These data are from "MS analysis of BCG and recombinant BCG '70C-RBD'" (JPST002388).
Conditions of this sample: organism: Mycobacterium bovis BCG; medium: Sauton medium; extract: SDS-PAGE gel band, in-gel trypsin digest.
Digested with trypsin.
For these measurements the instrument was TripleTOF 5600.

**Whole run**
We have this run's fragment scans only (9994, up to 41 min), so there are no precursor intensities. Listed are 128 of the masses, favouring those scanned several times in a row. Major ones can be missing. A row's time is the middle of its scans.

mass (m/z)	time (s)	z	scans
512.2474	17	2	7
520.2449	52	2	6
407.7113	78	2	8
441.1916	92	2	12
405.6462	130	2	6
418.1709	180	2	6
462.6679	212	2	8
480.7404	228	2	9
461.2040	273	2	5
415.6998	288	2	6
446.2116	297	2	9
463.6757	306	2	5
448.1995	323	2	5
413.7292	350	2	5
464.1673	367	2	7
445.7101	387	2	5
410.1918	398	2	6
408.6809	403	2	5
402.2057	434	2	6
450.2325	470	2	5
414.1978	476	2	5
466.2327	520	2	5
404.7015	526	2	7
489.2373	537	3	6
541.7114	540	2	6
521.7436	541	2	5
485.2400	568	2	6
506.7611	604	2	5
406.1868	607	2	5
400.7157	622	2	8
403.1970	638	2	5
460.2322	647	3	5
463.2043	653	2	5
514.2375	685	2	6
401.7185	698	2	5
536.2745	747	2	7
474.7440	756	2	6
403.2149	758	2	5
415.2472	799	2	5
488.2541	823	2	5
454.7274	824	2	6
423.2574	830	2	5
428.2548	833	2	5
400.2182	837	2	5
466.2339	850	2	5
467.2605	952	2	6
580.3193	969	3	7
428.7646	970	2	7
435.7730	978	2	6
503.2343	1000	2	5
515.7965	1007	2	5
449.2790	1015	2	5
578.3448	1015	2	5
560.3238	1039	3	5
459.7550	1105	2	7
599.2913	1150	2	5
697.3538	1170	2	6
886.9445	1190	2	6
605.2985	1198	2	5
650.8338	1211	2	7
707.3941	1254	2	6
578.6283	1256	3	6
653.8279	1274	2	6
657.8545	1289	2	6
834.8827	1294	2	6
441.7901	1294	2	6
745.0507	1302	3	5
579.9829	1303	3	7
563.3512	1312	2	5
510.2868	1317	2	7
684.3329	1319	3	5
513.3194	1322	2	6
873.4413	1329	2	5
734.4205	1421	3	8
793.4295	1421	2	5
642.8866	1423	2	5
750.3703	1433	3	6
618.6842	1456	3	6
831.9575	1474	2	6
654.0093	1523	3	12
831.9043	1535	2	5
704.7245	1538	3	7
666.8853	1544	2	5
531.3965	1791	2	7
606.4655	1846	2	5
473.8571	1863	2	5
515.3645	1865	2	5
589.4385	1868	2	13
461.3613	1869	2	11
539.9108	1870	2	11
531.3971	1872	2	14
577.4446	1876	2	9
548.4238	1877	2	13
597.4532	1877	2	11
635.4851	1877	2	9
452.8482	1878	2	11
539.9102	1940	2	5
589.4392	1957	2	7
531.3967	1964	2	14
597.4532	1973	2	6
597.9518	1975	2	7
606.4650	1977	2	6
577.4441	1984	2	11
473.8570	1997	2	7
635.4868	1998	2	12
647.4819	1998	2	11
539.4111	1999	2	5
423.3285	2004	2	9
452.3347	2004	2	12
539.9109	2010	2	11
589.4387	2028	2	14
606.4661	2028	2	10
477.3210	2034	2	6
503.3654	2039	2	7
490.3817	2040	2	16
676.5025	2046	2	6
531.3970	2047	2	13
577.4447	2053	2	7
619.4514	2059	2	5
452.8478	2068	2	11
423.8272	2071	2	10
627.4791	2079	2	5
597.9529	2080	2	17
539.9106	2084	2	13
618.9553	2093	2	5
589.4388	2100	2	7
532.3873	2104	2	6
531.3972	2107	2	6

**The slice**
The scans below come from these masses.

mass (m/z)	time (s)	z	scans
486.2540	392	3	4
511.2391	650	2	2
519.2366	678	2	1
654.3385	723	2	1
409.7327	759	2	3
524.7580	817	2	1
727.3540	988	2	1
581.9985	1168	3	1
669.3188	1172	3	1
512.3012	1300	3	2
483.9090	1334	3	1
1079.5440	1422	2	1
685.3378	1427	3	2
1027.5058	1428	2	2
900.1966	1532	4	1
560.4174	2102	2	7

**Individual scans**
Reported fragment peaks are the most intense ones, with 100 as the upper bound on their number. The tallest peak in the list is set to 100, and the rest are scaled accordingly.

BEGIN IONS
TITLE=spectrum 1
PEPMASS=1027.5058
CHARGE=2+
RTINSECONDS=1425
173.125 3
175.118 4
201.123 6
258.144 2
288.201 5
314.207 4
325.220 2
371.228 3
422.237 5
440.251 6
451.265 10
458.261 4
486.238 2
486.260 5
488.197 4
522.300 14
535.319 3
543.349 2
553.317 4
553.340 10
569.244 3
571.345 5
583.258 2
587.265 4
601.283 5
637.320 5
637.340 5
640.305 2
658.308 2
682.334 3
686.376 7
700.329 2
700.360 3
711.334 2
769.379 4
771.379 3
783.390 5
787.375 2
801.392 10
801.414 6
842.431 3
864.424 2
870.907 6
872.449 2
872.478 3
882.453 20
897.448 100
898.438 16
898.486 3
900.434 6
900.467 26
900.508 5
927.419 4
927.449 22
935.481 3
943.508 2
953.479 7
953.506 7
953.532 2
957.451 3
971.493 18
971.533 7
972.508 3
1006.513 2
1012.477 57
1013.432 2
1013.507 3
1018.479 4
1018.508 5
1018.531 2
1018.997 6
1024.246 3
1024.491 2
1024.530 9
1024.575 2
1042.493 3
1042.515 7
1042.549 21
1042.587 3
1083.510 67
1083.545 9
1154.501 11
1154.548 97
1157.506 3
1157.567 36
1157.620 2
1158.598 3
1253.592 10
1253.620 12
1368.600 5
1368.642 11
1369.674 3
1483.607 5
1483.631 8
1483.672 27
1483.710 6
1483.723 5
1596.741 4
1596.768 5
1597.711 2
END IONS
Peak identities:
175.118: y1
288.201: y2
451.265: y3
522.300: y4
637.340: y5
897.448: y7
1012.477: y8
1083.510: y9
1154.548: y10
1253.620: y11
1368.642: y12
1483.672: y13
1596.741: y14
870.907: y16++
927.449: y17++
201.123: b2
314.207: b3
371.228: b4
458.261: b5
571.345: b6
686.376: b7
801.392: b8
900.467: b9
971.493: b10
1042.549: b11
1157.567: b12
440.251: b5-H2O
553.340: b6-H2O
783.390: b8-H2O
882.453: b9-H2O
953.506: b10-H2O
1024.530: b11-H2O
173.125: a2
543.349: a6
872.478: a9
943.508: a10
1018.508: precursor-H2O++
1018.997: precursor-NH3++
258.144: IGS internal
898.438: y7 iso1
972.508: b10 iso1
Sequence: TVIGSLDDVAADPYDAYLR, confident, 99%

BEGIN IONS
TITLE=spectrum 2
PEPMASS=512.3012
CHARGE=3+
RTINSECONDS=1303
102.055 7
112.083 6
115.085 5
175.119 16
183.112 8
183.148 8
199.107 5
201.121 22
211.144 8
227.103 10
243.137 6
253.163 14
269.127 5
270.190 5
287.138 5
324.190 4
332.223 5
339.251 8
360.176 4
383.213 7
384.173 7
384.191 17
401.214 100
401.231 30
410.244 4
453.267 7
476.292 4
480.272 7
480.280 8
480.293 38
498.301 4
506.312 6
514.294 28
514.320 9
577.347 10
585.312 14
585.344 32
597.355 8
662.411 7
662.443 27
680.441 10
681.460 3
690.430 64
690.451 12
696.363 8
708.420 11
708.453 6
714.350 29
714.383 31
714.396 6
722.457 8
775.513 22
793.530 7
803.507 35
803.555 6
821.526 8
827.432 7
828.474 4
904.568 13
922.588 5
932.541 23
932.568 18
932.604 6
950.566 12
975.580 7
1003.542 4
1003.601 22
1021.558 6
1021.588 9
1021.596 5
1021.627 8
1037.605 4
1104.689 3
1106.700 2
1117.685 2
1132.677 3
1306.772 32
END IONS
Peak identities:
175.119: y1
401.214: y3
514.294: y4
585.344: y5
714.383: y6
827.432: y7
1037.605: y9
597.355: y10++
1306.772: y11
498.301: b4
708.453: b6
821.526: b7
950.566: b8
1021.596: b9
287.138: y2-NH3
383.213: y3-H2O
384.191: y3-NH3
696.363: y6-H2O
324.190: b3-H2O
480.293: b4-H2O
577.347: b5-H2O
690.430: b6-H2O
803.507: b7-H2O
932.568: b8-H2O
1003.601: b9-H2O
1117.685: b10-NH3
102.055: a1
201.121: a2
680.441: a6
793.530: a7
506.312: precursor-H2O+++
183.148: PL-CO internal
199.107: PE-CO internal
211.144: PL internal
227.103: PE internal
243.137: LE internal
270.190: LR internal
453.267: PLLE internal
Sequence: EVLRPLLEALPER, confident, 99%

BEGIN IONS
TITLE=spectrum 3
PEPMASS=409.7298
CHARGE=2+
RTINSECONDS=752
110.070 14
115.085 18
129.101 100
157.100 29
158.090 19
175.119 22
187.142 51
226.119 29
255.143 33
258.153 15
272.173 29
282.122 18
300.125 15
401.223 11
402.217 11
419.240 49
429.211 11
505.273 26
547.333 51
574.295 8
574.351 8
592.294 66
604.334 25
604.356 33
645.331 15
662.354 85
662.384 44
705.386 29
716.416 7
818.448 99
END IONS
Peak identities:
175.119: y1
272.173: y2
419.240: y3
547.333: y4
662.354: y5
157.100: b2
158.090: y1-NH3
255.143: y2-NH3
402.217: y3-NH3
645.331: y5-NH3
129.101: a2
401.223: precursor-NH3++
818.448: precursor
Sequence: GVDKFPR, confident, 99%

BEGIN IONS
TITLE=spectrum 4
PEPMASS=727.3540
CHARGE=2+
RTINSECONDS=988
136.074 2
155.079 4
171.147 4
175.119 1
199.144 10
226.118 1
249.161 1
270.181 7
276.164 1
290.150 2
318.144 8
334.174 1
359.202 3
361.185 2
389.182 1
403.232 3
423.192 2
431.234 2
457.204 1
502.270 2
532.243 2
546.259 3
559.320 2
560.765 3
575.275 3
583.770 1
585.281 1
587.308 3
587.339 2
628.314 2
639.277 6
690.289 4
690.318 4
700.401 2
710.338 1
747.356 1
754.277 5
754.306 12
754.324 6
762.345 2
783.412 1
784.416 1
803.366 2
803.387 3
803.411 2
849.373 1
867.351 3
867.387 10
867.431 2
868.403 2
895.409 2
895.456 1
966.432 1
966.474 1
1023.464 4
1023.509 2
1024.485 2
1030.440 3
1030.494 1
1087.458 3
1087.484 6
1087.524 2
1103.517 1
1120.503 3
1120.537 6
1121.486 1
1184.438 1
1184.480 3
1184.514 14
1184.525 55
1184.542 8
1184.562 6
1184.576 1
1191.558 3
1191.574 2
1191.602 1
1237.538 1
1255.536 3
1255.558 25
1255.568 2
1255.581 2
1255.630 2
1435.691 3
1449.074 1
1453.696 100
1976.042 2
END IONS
Peak identities:
175.119: y1
276.164: y2
639.277: y5
754.306: y6
867.387: y7
1030.440: y8
1087.484: y9
1184.525: y10
1255.558: y11
199.144: b2
270.181: b3
587.308: b6
700.401: b7
359.202: y3-CH4SO
575.275: y5-CH4SO
803.387: y7-CH4SO
849.373: y7-H2O
1023.464: y9-CH4SO
1120.537: y10-CH4SO
583.770: y10-H2O++
1191.558: y11-CH4SO
1237.538: y11-H2O
171.147: a2
559.320: a6
1453.696: precursor
226.118: APG internal
318.144: PGY internal
334.174: GYI internal
389.182: APGY internal
431.234: PGYI internal
546.259: PGYID internal
136.074: immonium Y
868.403: y7 iso1
Sequence: VVAPGYIDTDM(+15.99)TR, confident, 99%

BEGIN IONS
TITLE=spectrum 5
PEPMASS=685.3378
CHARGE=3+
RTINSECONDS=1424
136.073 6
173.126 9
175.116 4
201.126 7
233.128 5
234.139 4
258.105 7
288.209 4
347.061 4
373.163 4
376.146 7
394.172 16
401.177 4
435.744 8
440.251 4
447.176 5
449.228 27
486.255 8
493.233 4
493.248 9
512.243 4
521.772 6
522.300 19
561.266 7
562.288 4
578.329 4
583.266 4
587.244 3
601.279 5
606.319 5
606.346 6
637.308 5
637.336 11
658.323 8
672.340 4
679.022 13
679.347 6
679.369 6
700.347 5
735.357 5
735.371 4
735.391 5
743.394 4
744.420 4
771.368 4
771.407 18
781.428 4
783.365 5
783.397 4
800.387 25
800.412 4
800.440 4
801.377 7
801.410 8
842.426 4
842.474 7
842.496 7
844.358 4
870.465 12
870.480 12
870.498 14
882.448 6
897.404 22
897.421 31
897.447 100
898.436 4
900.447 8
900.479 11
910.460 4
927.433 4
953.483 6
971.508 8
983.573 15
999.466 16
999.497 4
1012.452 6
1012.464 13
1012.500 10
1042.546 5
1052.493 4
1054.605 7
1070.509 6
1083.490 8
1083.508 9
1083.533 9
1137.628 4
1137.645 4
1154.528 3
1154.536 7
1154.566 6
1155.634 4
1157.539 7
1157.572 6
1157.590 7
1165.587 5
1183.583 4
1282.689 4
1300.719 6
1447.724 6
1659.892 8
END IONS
Same neutral mass as scan 1, in a different charge state and at about the same time. Recurring here: scan 1's y2, y4, y5, y7, y8, y9, y10 and y17++.
Peak identities:
175.116: y1
288.209: y2
522.300: y4
637.336: y5
800.387: y6
897.447: y7
449.228: y7++
1012.464: y8
1083.508: y9
1154.536: y10
842.426: y15++
927.433: y17++
201.126: b2
801.410: b8
900.479: b9
971.508: b10
1042.546: b11
1157.572: b12
783.365: y6-NH3
440.251: b5-H2O
783.397: b8-H2O
882.448: b9-H2O
953.483: b10-H2O
173.126: a2
679.347: precursor-H2O+++
258.105: AAD internal
376.146: DPY internal
136.073: immonium Y
801.377: y6 iso1
898.436: y7 iso1
Sequence: TVIGSLDDVAADPYDAYLR, confident, 99%

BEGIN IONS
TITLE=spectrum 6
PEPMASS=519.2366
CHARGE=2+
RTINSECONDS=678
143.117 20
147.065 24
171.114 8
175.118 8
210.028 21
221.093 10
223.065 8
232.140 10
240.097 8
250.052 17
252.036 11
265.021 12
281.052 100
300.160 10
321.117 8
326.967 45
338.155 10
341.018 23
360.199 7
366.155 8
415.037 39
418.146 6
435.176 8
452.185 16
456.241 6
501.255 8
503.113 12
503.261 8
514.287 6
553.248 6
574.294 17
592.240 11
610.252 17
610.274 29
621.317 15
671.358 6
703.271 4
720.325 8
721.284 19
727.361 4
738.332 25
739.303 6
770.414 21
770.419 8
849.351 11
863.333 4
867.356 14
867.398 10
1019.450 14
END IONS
Peak identities:
175.118: y1
338.155: y2
452.185: y3
553.248: y4
610.252: y5
738.332: y6
867.356: y7
171.114: b2
300.160: b3
863.333: b8
321.117: y2-NH3
435.176: y3-NH3
592.240: y5-H2O
720.325: y6-H2O
721.284: y6-NH3
849.351: y7-H2O
143.117: a2
Sequence: GLEQGTNM(+31.99)R, probable, 90%

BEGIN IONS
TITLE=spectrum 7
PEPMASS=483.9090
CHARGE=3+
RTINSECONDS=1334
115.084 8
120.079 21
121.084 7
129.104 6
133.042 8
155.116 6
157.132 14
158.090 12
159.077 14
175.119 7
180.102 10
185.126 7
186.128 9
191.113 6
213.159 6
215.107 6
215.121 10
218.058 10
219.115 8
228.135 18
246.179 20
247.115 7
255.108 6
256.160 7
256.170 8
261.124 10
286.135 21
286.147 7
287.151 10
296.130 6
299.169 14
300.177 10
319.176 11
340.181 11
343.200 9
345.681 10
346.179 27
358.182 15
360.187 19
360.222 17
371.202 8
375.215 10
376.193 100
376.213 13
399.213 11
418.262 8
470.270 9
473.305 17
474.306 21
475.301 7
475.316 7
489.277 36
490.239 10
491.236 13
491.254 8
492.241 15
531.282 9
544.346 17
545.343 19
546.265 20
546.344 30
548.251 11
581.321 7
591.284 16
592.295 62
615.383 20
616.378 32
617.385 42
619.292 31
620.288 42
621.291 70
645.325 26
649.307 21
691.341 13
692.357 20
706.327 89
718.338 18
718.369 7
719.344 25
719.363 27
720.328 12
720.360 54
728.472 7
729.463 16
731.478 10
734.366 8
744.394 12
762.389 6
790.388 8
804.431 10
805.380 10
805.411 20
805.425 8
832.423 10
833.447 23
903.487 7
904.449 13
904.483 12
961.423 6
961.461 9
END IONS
Peak identities:
175.119: y1
319.176: y3
376.193: y4
489.277: y5
649.307: y6
706.327: y7
805.411: y8
904.483: y9
286.135: b3
399.213: b4
546.265: b5
645.325: b6
744.394: b7
961.461: b9
158.090: y1-NH3
215.107: y2-NH3
358.182: y4-H2O
581.321: b6-CH4SO
159.077: a2
256.160: VVG internal
346.179: M(+15.99)VV internal
133.042: immonium C(cam)
Sequence: DAVLM(+15.99)VVGC(+57.02)LGSGR, confident, 99%
Probable second peptide in the scan: AFRDEVLAAINVK/3 at m/z 482.61, with b2 219.115, y2 246.179, y3 360.222, b3 375.215, y4 473.305, b4 490.239, y5 544.346, y6 615.383, y7 728.472

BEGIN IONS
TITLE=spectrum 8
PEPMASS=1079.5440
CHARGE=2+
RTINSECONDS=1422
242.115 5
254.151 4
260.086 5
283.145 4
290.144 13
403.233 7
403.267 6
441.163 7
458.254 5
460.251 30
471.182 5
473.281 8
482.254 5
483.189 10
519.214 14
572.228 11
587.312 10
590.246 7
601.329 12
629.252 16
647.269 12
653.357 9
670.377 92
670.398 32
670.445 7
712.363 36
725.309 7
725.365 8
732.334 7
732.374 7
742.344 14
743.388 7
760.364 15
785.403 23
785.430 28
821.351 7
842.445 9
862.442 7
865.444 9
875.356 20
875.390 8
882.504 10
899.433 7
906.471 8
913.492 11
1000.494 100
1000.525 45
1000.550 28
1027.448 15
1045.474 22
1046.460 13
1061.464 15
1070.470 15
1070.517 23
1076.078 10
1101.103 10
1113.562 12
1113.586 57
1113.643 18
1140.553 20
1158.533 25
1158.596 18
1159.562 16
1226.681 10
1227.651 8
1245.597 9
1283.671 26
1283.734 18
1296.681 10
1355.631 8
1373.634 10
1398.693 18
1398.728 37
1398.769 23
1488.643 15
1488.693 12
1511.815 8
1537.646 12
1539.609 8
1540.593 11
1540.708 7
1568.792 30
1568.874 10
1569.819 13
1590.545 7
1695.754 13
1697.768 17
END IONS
Peak identities:
290.144: y2
403.233: y3
460.251: y4
670.398: y6
785.403: y7
913.492: y8
1000.494: y9
1113.586: y10
1226.681: y11
1283.671: y12
1398.728: y13
1511.815: y14
1568.792: y15
906.471: y18++
519.214: b6
590.246: b7
647.269: b8
760.364: b9
875.390: b10
1045.474: b12
1158.533: b13
1245.597: b14
1373.634: b15
1488.693: b16
653.357: y6-NH3
242.115: b3-H2O
572.228: b7-H2O
629.252: b8-H2O
742.344: b9-H2O
1027.448: b12-H2O
1140.553: b13-H2O
1355.631: b15-H2O
1070.517: precursor-H2O++
260.086: SGD internal
1046.460: b12 iso1
1569.819: y15 iso1
Sequence: TSASGDAGIDGIISQDPLGLDR, probable, 90%

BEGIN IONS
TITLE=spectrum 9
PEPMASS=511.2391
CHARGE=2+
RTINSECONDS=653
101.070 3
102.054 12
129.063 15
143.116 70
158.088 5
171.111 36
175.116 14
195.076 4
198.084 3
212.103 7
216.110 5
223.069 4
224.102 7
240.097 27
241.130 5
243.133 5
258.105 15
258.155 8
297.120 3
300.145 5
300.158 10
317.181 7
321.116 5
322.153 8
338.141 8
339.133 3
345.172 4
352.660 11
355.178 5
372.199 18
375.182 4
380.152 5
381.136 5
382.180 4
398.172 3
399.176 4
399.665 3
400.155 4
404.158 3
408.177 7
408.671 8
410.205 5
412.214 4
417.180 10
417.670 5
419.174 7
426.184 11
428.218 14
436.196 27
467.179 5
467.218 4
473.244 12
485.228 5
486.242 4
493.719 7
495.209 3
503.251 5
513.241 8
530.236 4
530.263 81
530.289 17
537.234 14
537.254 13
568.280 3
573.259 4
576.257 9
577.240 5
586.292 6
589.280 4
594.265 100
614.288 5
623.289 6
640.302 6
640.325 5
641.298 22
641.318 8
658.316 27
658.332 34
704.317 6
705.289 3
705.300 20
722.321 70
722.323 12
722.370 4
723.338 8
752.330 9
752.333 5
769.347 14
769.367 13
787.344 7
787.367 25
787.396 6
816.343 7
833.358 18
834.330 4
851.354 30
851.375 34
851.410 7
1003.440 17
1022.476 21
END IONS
Against scan 6, this peptide measures about 15.99 Da lighter. Shared peaks include that scan's b2, b3 and y1. Shifted by that mass: that scan's y2 to 322.153, y3 to 436.196, y4 to 537.254, y5 to 594.265, y6 to 722.323.
Peak identities:
175.116: y1
322.153: y2
436.196: y3
537.254: y4
594.265: y5
722.323: y6
851.375: y7
426.184: y7++
171.111: b2
300.158: b3
428.218: b4
485.228: b5
586.292: b6
158.088: y1-NH3
258.155: y2-CH4SO
372.199: y3-CH4SO
419.174: y3-NH3
473.244: y4-CH4SO
530.263: y5-CH4SO
576.257: y5-H2O
577.240: y5-NH3
658.332: y6-CH4SO
704.317: y6-H2O
705.300: y6-NH3
352.660: y6-H2O++
787.367: y7-CH4SO
833.358: y7-H2O
834.330: y7-NH3
417.180: y7-H2O++
417.670: y7-NH3++
410.205: b4-H2O
467.218: b5-H2O
568.280: b6-H2O
143.116: a2
101.070: immonium Q
102.054: immonium E
723.338: y6 iso1
Sequence: GLEQGTNM(+15.99)R, confident, 99%

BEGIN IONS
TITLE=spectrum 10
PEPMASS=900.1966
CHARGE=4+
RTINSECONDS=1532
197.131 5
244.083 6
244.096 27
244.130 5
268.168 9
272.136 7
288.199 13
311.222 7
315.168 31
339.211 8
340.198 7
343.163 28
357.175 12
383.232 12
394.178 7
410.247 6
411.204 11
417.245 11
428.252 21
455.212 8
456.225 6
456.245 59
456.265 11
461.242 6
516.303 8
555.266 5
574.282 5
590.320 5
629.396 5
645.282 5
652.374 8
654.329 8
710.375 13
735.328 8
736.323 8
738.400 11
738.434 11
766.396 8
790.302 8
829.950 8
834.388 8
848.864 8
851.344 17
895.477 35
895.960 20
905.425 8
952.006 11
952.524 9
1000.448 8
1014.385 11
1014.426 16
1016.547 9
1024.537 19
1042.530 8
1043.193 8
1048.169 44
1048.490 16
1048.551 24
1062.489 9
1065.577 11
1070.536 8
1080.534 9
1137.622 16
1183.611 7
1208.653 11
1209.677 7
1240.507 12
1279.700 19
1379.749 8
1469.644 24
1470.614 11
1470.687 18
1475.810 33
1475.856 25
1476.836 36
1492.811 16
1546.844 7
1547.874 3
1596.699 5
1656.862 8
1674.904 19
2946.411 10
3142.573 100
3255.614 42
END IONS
Peak identities:
288.199: y2
417.245: y3
516.303: y4
629.396: y5
895.477: y7
1024.537: y8
1137.622: y9
1208.653: y10
1279.700: y11
1475.810: y13
738.400: y13++
1546.844: y14
1674.904: y15
952.006: y17++
1016.547: y18++
710.375: y19+++
2946.411: y26
3142.573: y28
1048.169: y28+++
3255.614: y29
244.096: b3
343.163: b4
456.245: b5
652.374: b7
1469.644: b14
735.328: b14++
1656.862: y15-H2O
315.168: a4
428.252: a5
895.960: precursor-NH3++++
197.131: PV internal
268.168: APV internal
357.175: LDQ internal
455.212: PELD internal
952.524: y17++ iso1
1048.490: y28+++ iso1
1476.836: y13 iso1
Sequence: AGDVLPVGEHTDDYPELDQAPVAAIEEHLVELR, confident, 99%

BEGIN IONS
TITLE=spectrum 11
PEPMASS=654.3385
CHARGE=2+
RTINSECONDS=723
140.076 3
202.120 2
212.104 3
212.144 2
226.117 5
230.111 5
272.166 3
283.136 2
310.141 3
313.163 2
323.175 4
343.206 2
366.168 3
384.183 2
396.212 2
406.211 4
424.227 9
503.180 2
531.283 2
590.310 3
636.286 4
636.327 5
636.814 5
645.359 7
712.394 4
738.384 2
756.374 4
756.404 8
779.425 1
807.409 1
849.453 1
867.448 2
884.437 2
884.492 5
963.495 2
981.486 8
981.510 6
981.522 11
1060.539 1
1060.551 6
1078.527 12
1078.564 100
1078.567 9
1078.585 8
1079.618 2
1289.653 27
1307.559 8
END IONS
Peak identities:
272.166: y2
343.206: y3
756.404: y8
884.437: y9
981.510: y10
1078.564: y11
590.310: y12++
230.111: b2
424.227: b4
807.409: b8
738.384: y8-H2O
867.448: y9-NH3
963.495: y10-H2O
1060.551: y11-H2O
531.283: y11-NH3++
212.104: b2-H2O
310.141: b3-NH3
406.211: b4-H2O
636.286: b6-NH3
202.120: a2
226.117: PQ internal
323.175: PPQ internal
384.183: QTPG internal
Sequence: QTPPQTPGGTAPR, confident, 99%

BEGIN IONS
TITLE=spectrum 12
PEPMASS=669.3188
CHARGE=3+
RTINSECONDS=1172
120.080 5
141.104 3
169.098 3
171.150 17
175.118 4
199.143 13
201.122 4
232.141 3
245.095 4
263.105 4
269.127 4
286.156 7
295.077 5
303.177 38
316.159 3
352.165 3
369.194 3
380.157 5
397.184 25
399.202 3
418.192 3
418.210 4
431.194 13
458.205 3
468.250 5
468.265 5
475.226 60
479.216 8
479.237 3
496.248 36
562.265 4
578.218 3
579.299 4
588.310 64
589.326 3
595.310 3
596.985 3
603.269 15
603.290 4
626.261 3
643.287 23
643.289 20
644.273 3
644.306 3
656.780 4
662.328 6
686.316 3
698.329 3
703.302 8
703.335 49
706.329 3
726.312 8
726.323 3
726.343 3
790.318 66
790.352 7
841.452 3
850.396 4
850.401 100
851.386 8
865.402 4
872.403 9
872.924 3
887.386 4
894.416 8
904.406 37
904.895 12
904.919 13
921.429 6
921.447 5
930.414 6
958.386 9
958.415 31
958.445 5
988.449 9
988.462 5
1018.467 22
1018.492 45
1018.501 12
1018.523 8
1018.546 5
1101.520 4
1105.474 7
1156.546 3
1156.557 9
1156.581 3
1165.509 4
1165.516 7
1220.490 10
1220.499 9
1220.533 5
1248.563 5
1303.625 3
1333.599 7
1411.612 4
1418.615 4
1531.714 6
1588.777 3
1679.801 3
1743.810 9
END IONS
Peak identities:
175.118: y1
232.141: y2
303.177: y3
418.210: y4
475.226: y5
588.310: y6
703.335: y7
352.165: y7++
850.401: y8
921.447: y9
1018.492: y10
1165.516: y11
656.780: y12++
1411.612: y13
706.329: y13++
904.406: y18++
603.269: y18+++
199.143: b2
595.310: b7
841.452: b9
988.462: b10
1156.546: b12
1303.625: b13
1418.615: b14
1531.714: b15
1588.777: b16
286.156: y3-NH3
458.205: y5-NH3
686.316: y7-NH3
1101.520: y11-CH4SO
1248.563: y12-CH4SO
790.352: y15-NH3++
1743.810: y18-CH4SO
872.403: y18-CH4SO++
171.150: a2
141.104: PA-CO internal
169.098: PA internal
245.095: M(+15.99)P internal
263.105: FD internal
269.127: PGGG internal
295.077: M(+15.99)M(+15.99) internal
316.159: PAF internal
397.184: PGGGQ internal
431.194: PAFD internal
496.248: PGGGQV internal
120.080: immonium F
904.895: y18++ iso1
904.919: y18++ iso1
Sequence: VVPGGGQVM(+15.99)M(+15.99)PAFDIGDAGR, confident, 99%

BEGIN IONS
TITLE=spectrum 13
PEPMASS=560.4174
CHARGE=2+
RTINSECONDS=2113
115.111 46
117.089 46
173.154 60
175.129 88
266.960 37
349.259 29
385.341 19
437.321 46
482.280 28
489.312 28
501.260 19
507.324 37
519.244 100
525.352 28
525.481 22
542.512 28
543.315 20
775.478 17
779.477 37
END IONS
Peak identities: no assignments
Sequence: no peptide assigned

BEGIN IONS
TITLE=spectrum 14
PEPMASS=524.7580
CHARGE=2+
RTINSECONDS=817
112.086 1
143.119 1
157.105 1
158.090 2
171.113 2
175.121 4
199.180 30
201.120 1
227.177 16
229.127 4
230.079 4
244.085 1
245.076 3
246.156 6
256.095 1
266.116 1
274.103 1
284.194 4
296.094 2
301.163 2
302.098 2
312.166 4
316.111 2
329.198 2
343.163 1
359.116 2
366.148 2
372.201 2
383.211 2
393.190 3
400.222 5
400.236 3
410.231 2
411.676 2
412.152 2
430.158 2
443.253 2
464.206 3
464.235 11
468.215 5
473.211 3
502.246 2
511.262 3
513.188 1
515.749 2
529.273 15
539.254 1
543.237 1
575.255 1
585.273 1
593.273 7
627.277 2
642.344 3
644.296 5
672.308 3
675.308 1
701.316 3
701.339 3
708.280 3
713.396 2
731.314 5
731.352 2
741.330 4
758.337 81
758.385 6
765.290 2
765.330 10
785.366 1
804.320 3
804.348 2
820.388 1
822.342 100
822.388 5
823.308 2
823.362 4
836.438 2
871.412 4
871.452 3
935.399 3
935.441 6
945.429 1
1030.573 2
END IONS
Peak identities:
175.121: y1
246.156: y2
393.190: y3
464.235: y4
593.273: y5
708.280: y6
765.330: y7
822.342: y8
411.676: y8++
935.441: y9
468.215: y9++
227.177: b2
284.194: b3
585.273: b6
157.105: y1-H2O
158.090: y1-NH3
229.127: y2-NH3
329.198: y3-CH4SO
400.236: y4-CH4SO
529.273: y5-CH4SO
575.255: y5-H2O
644.296: y6-CH4SO
701.316: y7-CH4SO
758.337: y8-CH4SO
804.320: y8-H2O
785.366: b8-H2O
199.180: a2
515.749: precursor-H2O++
143.119: LG-CO internal
171.113: LG internal
230.079: GGD internal
245.076: DE internal
302.098: GDE internal
316.111: DEA internal
343.163: LGGD internal
359.116: GGDE internal
112.086: immonium R-NH3
Sequence: LLGGDEAM(+15.99)AR, confident, 99%

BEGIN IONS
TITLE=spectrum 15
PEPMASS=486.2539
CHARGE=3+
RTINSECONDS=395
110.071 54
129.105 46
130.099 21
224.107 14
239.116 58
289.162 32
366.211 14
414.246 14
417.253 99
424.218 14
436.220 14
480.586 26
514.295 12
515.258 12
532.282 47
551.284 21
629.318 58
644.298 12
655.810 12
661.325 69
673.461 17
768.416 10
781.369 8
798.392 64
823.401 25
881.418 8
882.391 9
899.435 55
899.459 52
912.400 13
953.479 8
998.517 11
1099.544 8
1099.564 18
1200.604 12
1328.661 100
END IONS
Peak identities:
289.162: y3
417.253: y4
532.282: y5
661.325: y6
798.392: y7
899.435: y8
998.517: y9
1099.544: y10
1200.604: y11
629.318: y12++
1328.661: y13
515.258: y5-NH3
644.298: y6-NH3
781.369: y7-NH3
881.418: y8-H2O
882.391: y8-NH3
655.810: y13-H2O++
480.586: precursor-NH3+++
239.116: TH internal
110.071: immonium H
Sequence: KAGTTVTHEDKGGR, confident, 99%

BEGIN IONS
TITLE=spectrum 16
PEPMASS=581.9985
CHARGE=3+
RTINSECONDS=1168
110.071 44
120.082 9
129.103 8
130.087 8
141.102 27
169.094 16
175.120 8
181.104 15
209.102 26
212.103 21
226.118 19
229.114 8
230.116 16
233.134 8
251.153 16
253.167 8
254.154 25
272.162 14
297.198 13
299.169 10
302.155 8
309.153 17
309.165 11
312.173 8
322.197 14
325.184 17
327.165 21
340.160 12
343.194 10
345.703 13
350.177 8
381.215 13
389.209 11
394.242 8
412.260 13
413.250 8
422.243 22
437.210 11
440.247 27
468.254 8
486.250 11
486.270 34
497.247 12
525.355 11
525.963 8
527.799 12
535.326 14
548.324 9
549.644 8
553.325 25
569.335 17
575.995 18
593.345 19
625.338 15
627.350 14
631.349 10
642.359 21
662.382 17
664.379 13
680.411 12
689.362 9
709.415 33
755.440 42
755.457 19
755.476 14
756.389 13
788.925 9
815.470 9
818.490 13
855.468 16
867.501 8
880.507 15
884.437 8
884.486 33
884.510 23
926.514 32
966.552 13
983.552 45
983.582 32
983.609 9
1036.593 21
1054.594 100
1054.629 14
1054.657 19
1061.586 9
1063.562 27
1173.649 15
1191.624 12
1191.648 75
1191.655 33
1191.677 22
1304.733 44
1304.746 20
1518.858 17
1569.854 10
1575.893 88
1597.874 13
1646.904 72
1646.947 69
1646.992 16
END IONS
Peak identities:
389.209: y5
486.270: y6
642.359: y7
755.457: y8
884.486: y9
983.552: y10
1054.594: y11
527.799: y11++
1191.655: y12
1304.746: y13
709.415: y14++
1518.858: y15
1575.893: y16
525.963: y16+++
1646.947: y17
549.644: y17+++
169.094: b2
226.118: b3
327.165: b4
440.247: b5
553.325: b6
345.703: b7++
381.215: b8++
1597.874: b17
129.103: y1-H2O
130.087: y1-NH3
625.338: y7-NH3
966.552: y10-NH3
1036.593: y11-H2O
1173.649: y12-H2O
815.470: y17-NH3++
309.153: b4-H2O
422.243: b5-H2O
535.326: b6-H2O
141.102: a2
299.169: a4
575.995: precursor-H2O+++
181.104: HA-CO internal
209.102: HA internal
212.103: PGG internal
229.114: VE internal
230.116: AGT internal
251.153: IH internal
272.162: GTL internal
340.160: PGGGA internal
343.194: AGTL internal
437.210: HAVE internal
110.071: immonium H
Sequence: PAGTLIHAVELRPGGGAK, confident, 99%

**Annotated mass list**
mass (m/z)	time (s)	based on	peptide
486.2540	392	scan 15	KAGTTVTHEDKGGR
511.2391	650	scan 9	GLEQGTNM(+15.99)R
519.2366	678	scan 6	GLEQGTNM(+31.99)R
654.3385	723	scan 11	QTPPQTPGGTAPR
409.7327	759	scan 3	GVDKFPR
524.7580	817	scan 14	LLGGDEAM(+15.99)AR
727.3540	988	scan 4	VVAPGYIDTDM(+15.99)TR
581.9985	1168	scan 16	PAGTLIHAVELRPGGGAK
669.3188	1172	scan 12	VVPGGGQVM(+15.99)M(+15.99)PAFDIGDAGR
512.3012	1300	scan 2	EVLRPLLEALPER
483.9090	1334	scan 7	DAVLM(+15.99)VVGC(+57.02)LGSGR
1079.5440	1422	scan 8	TSASGDAGIDGIISQDPLGLDR
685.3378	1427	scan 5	TVIGSLDDVAADPYDAYLR
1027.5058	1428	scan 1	TVIGSLDDVAADPYDAYLR
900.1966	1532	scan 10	AGDVLPVGEHTDDYPELDQAPVAAIEEHLVELR
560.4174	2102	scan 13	not assigned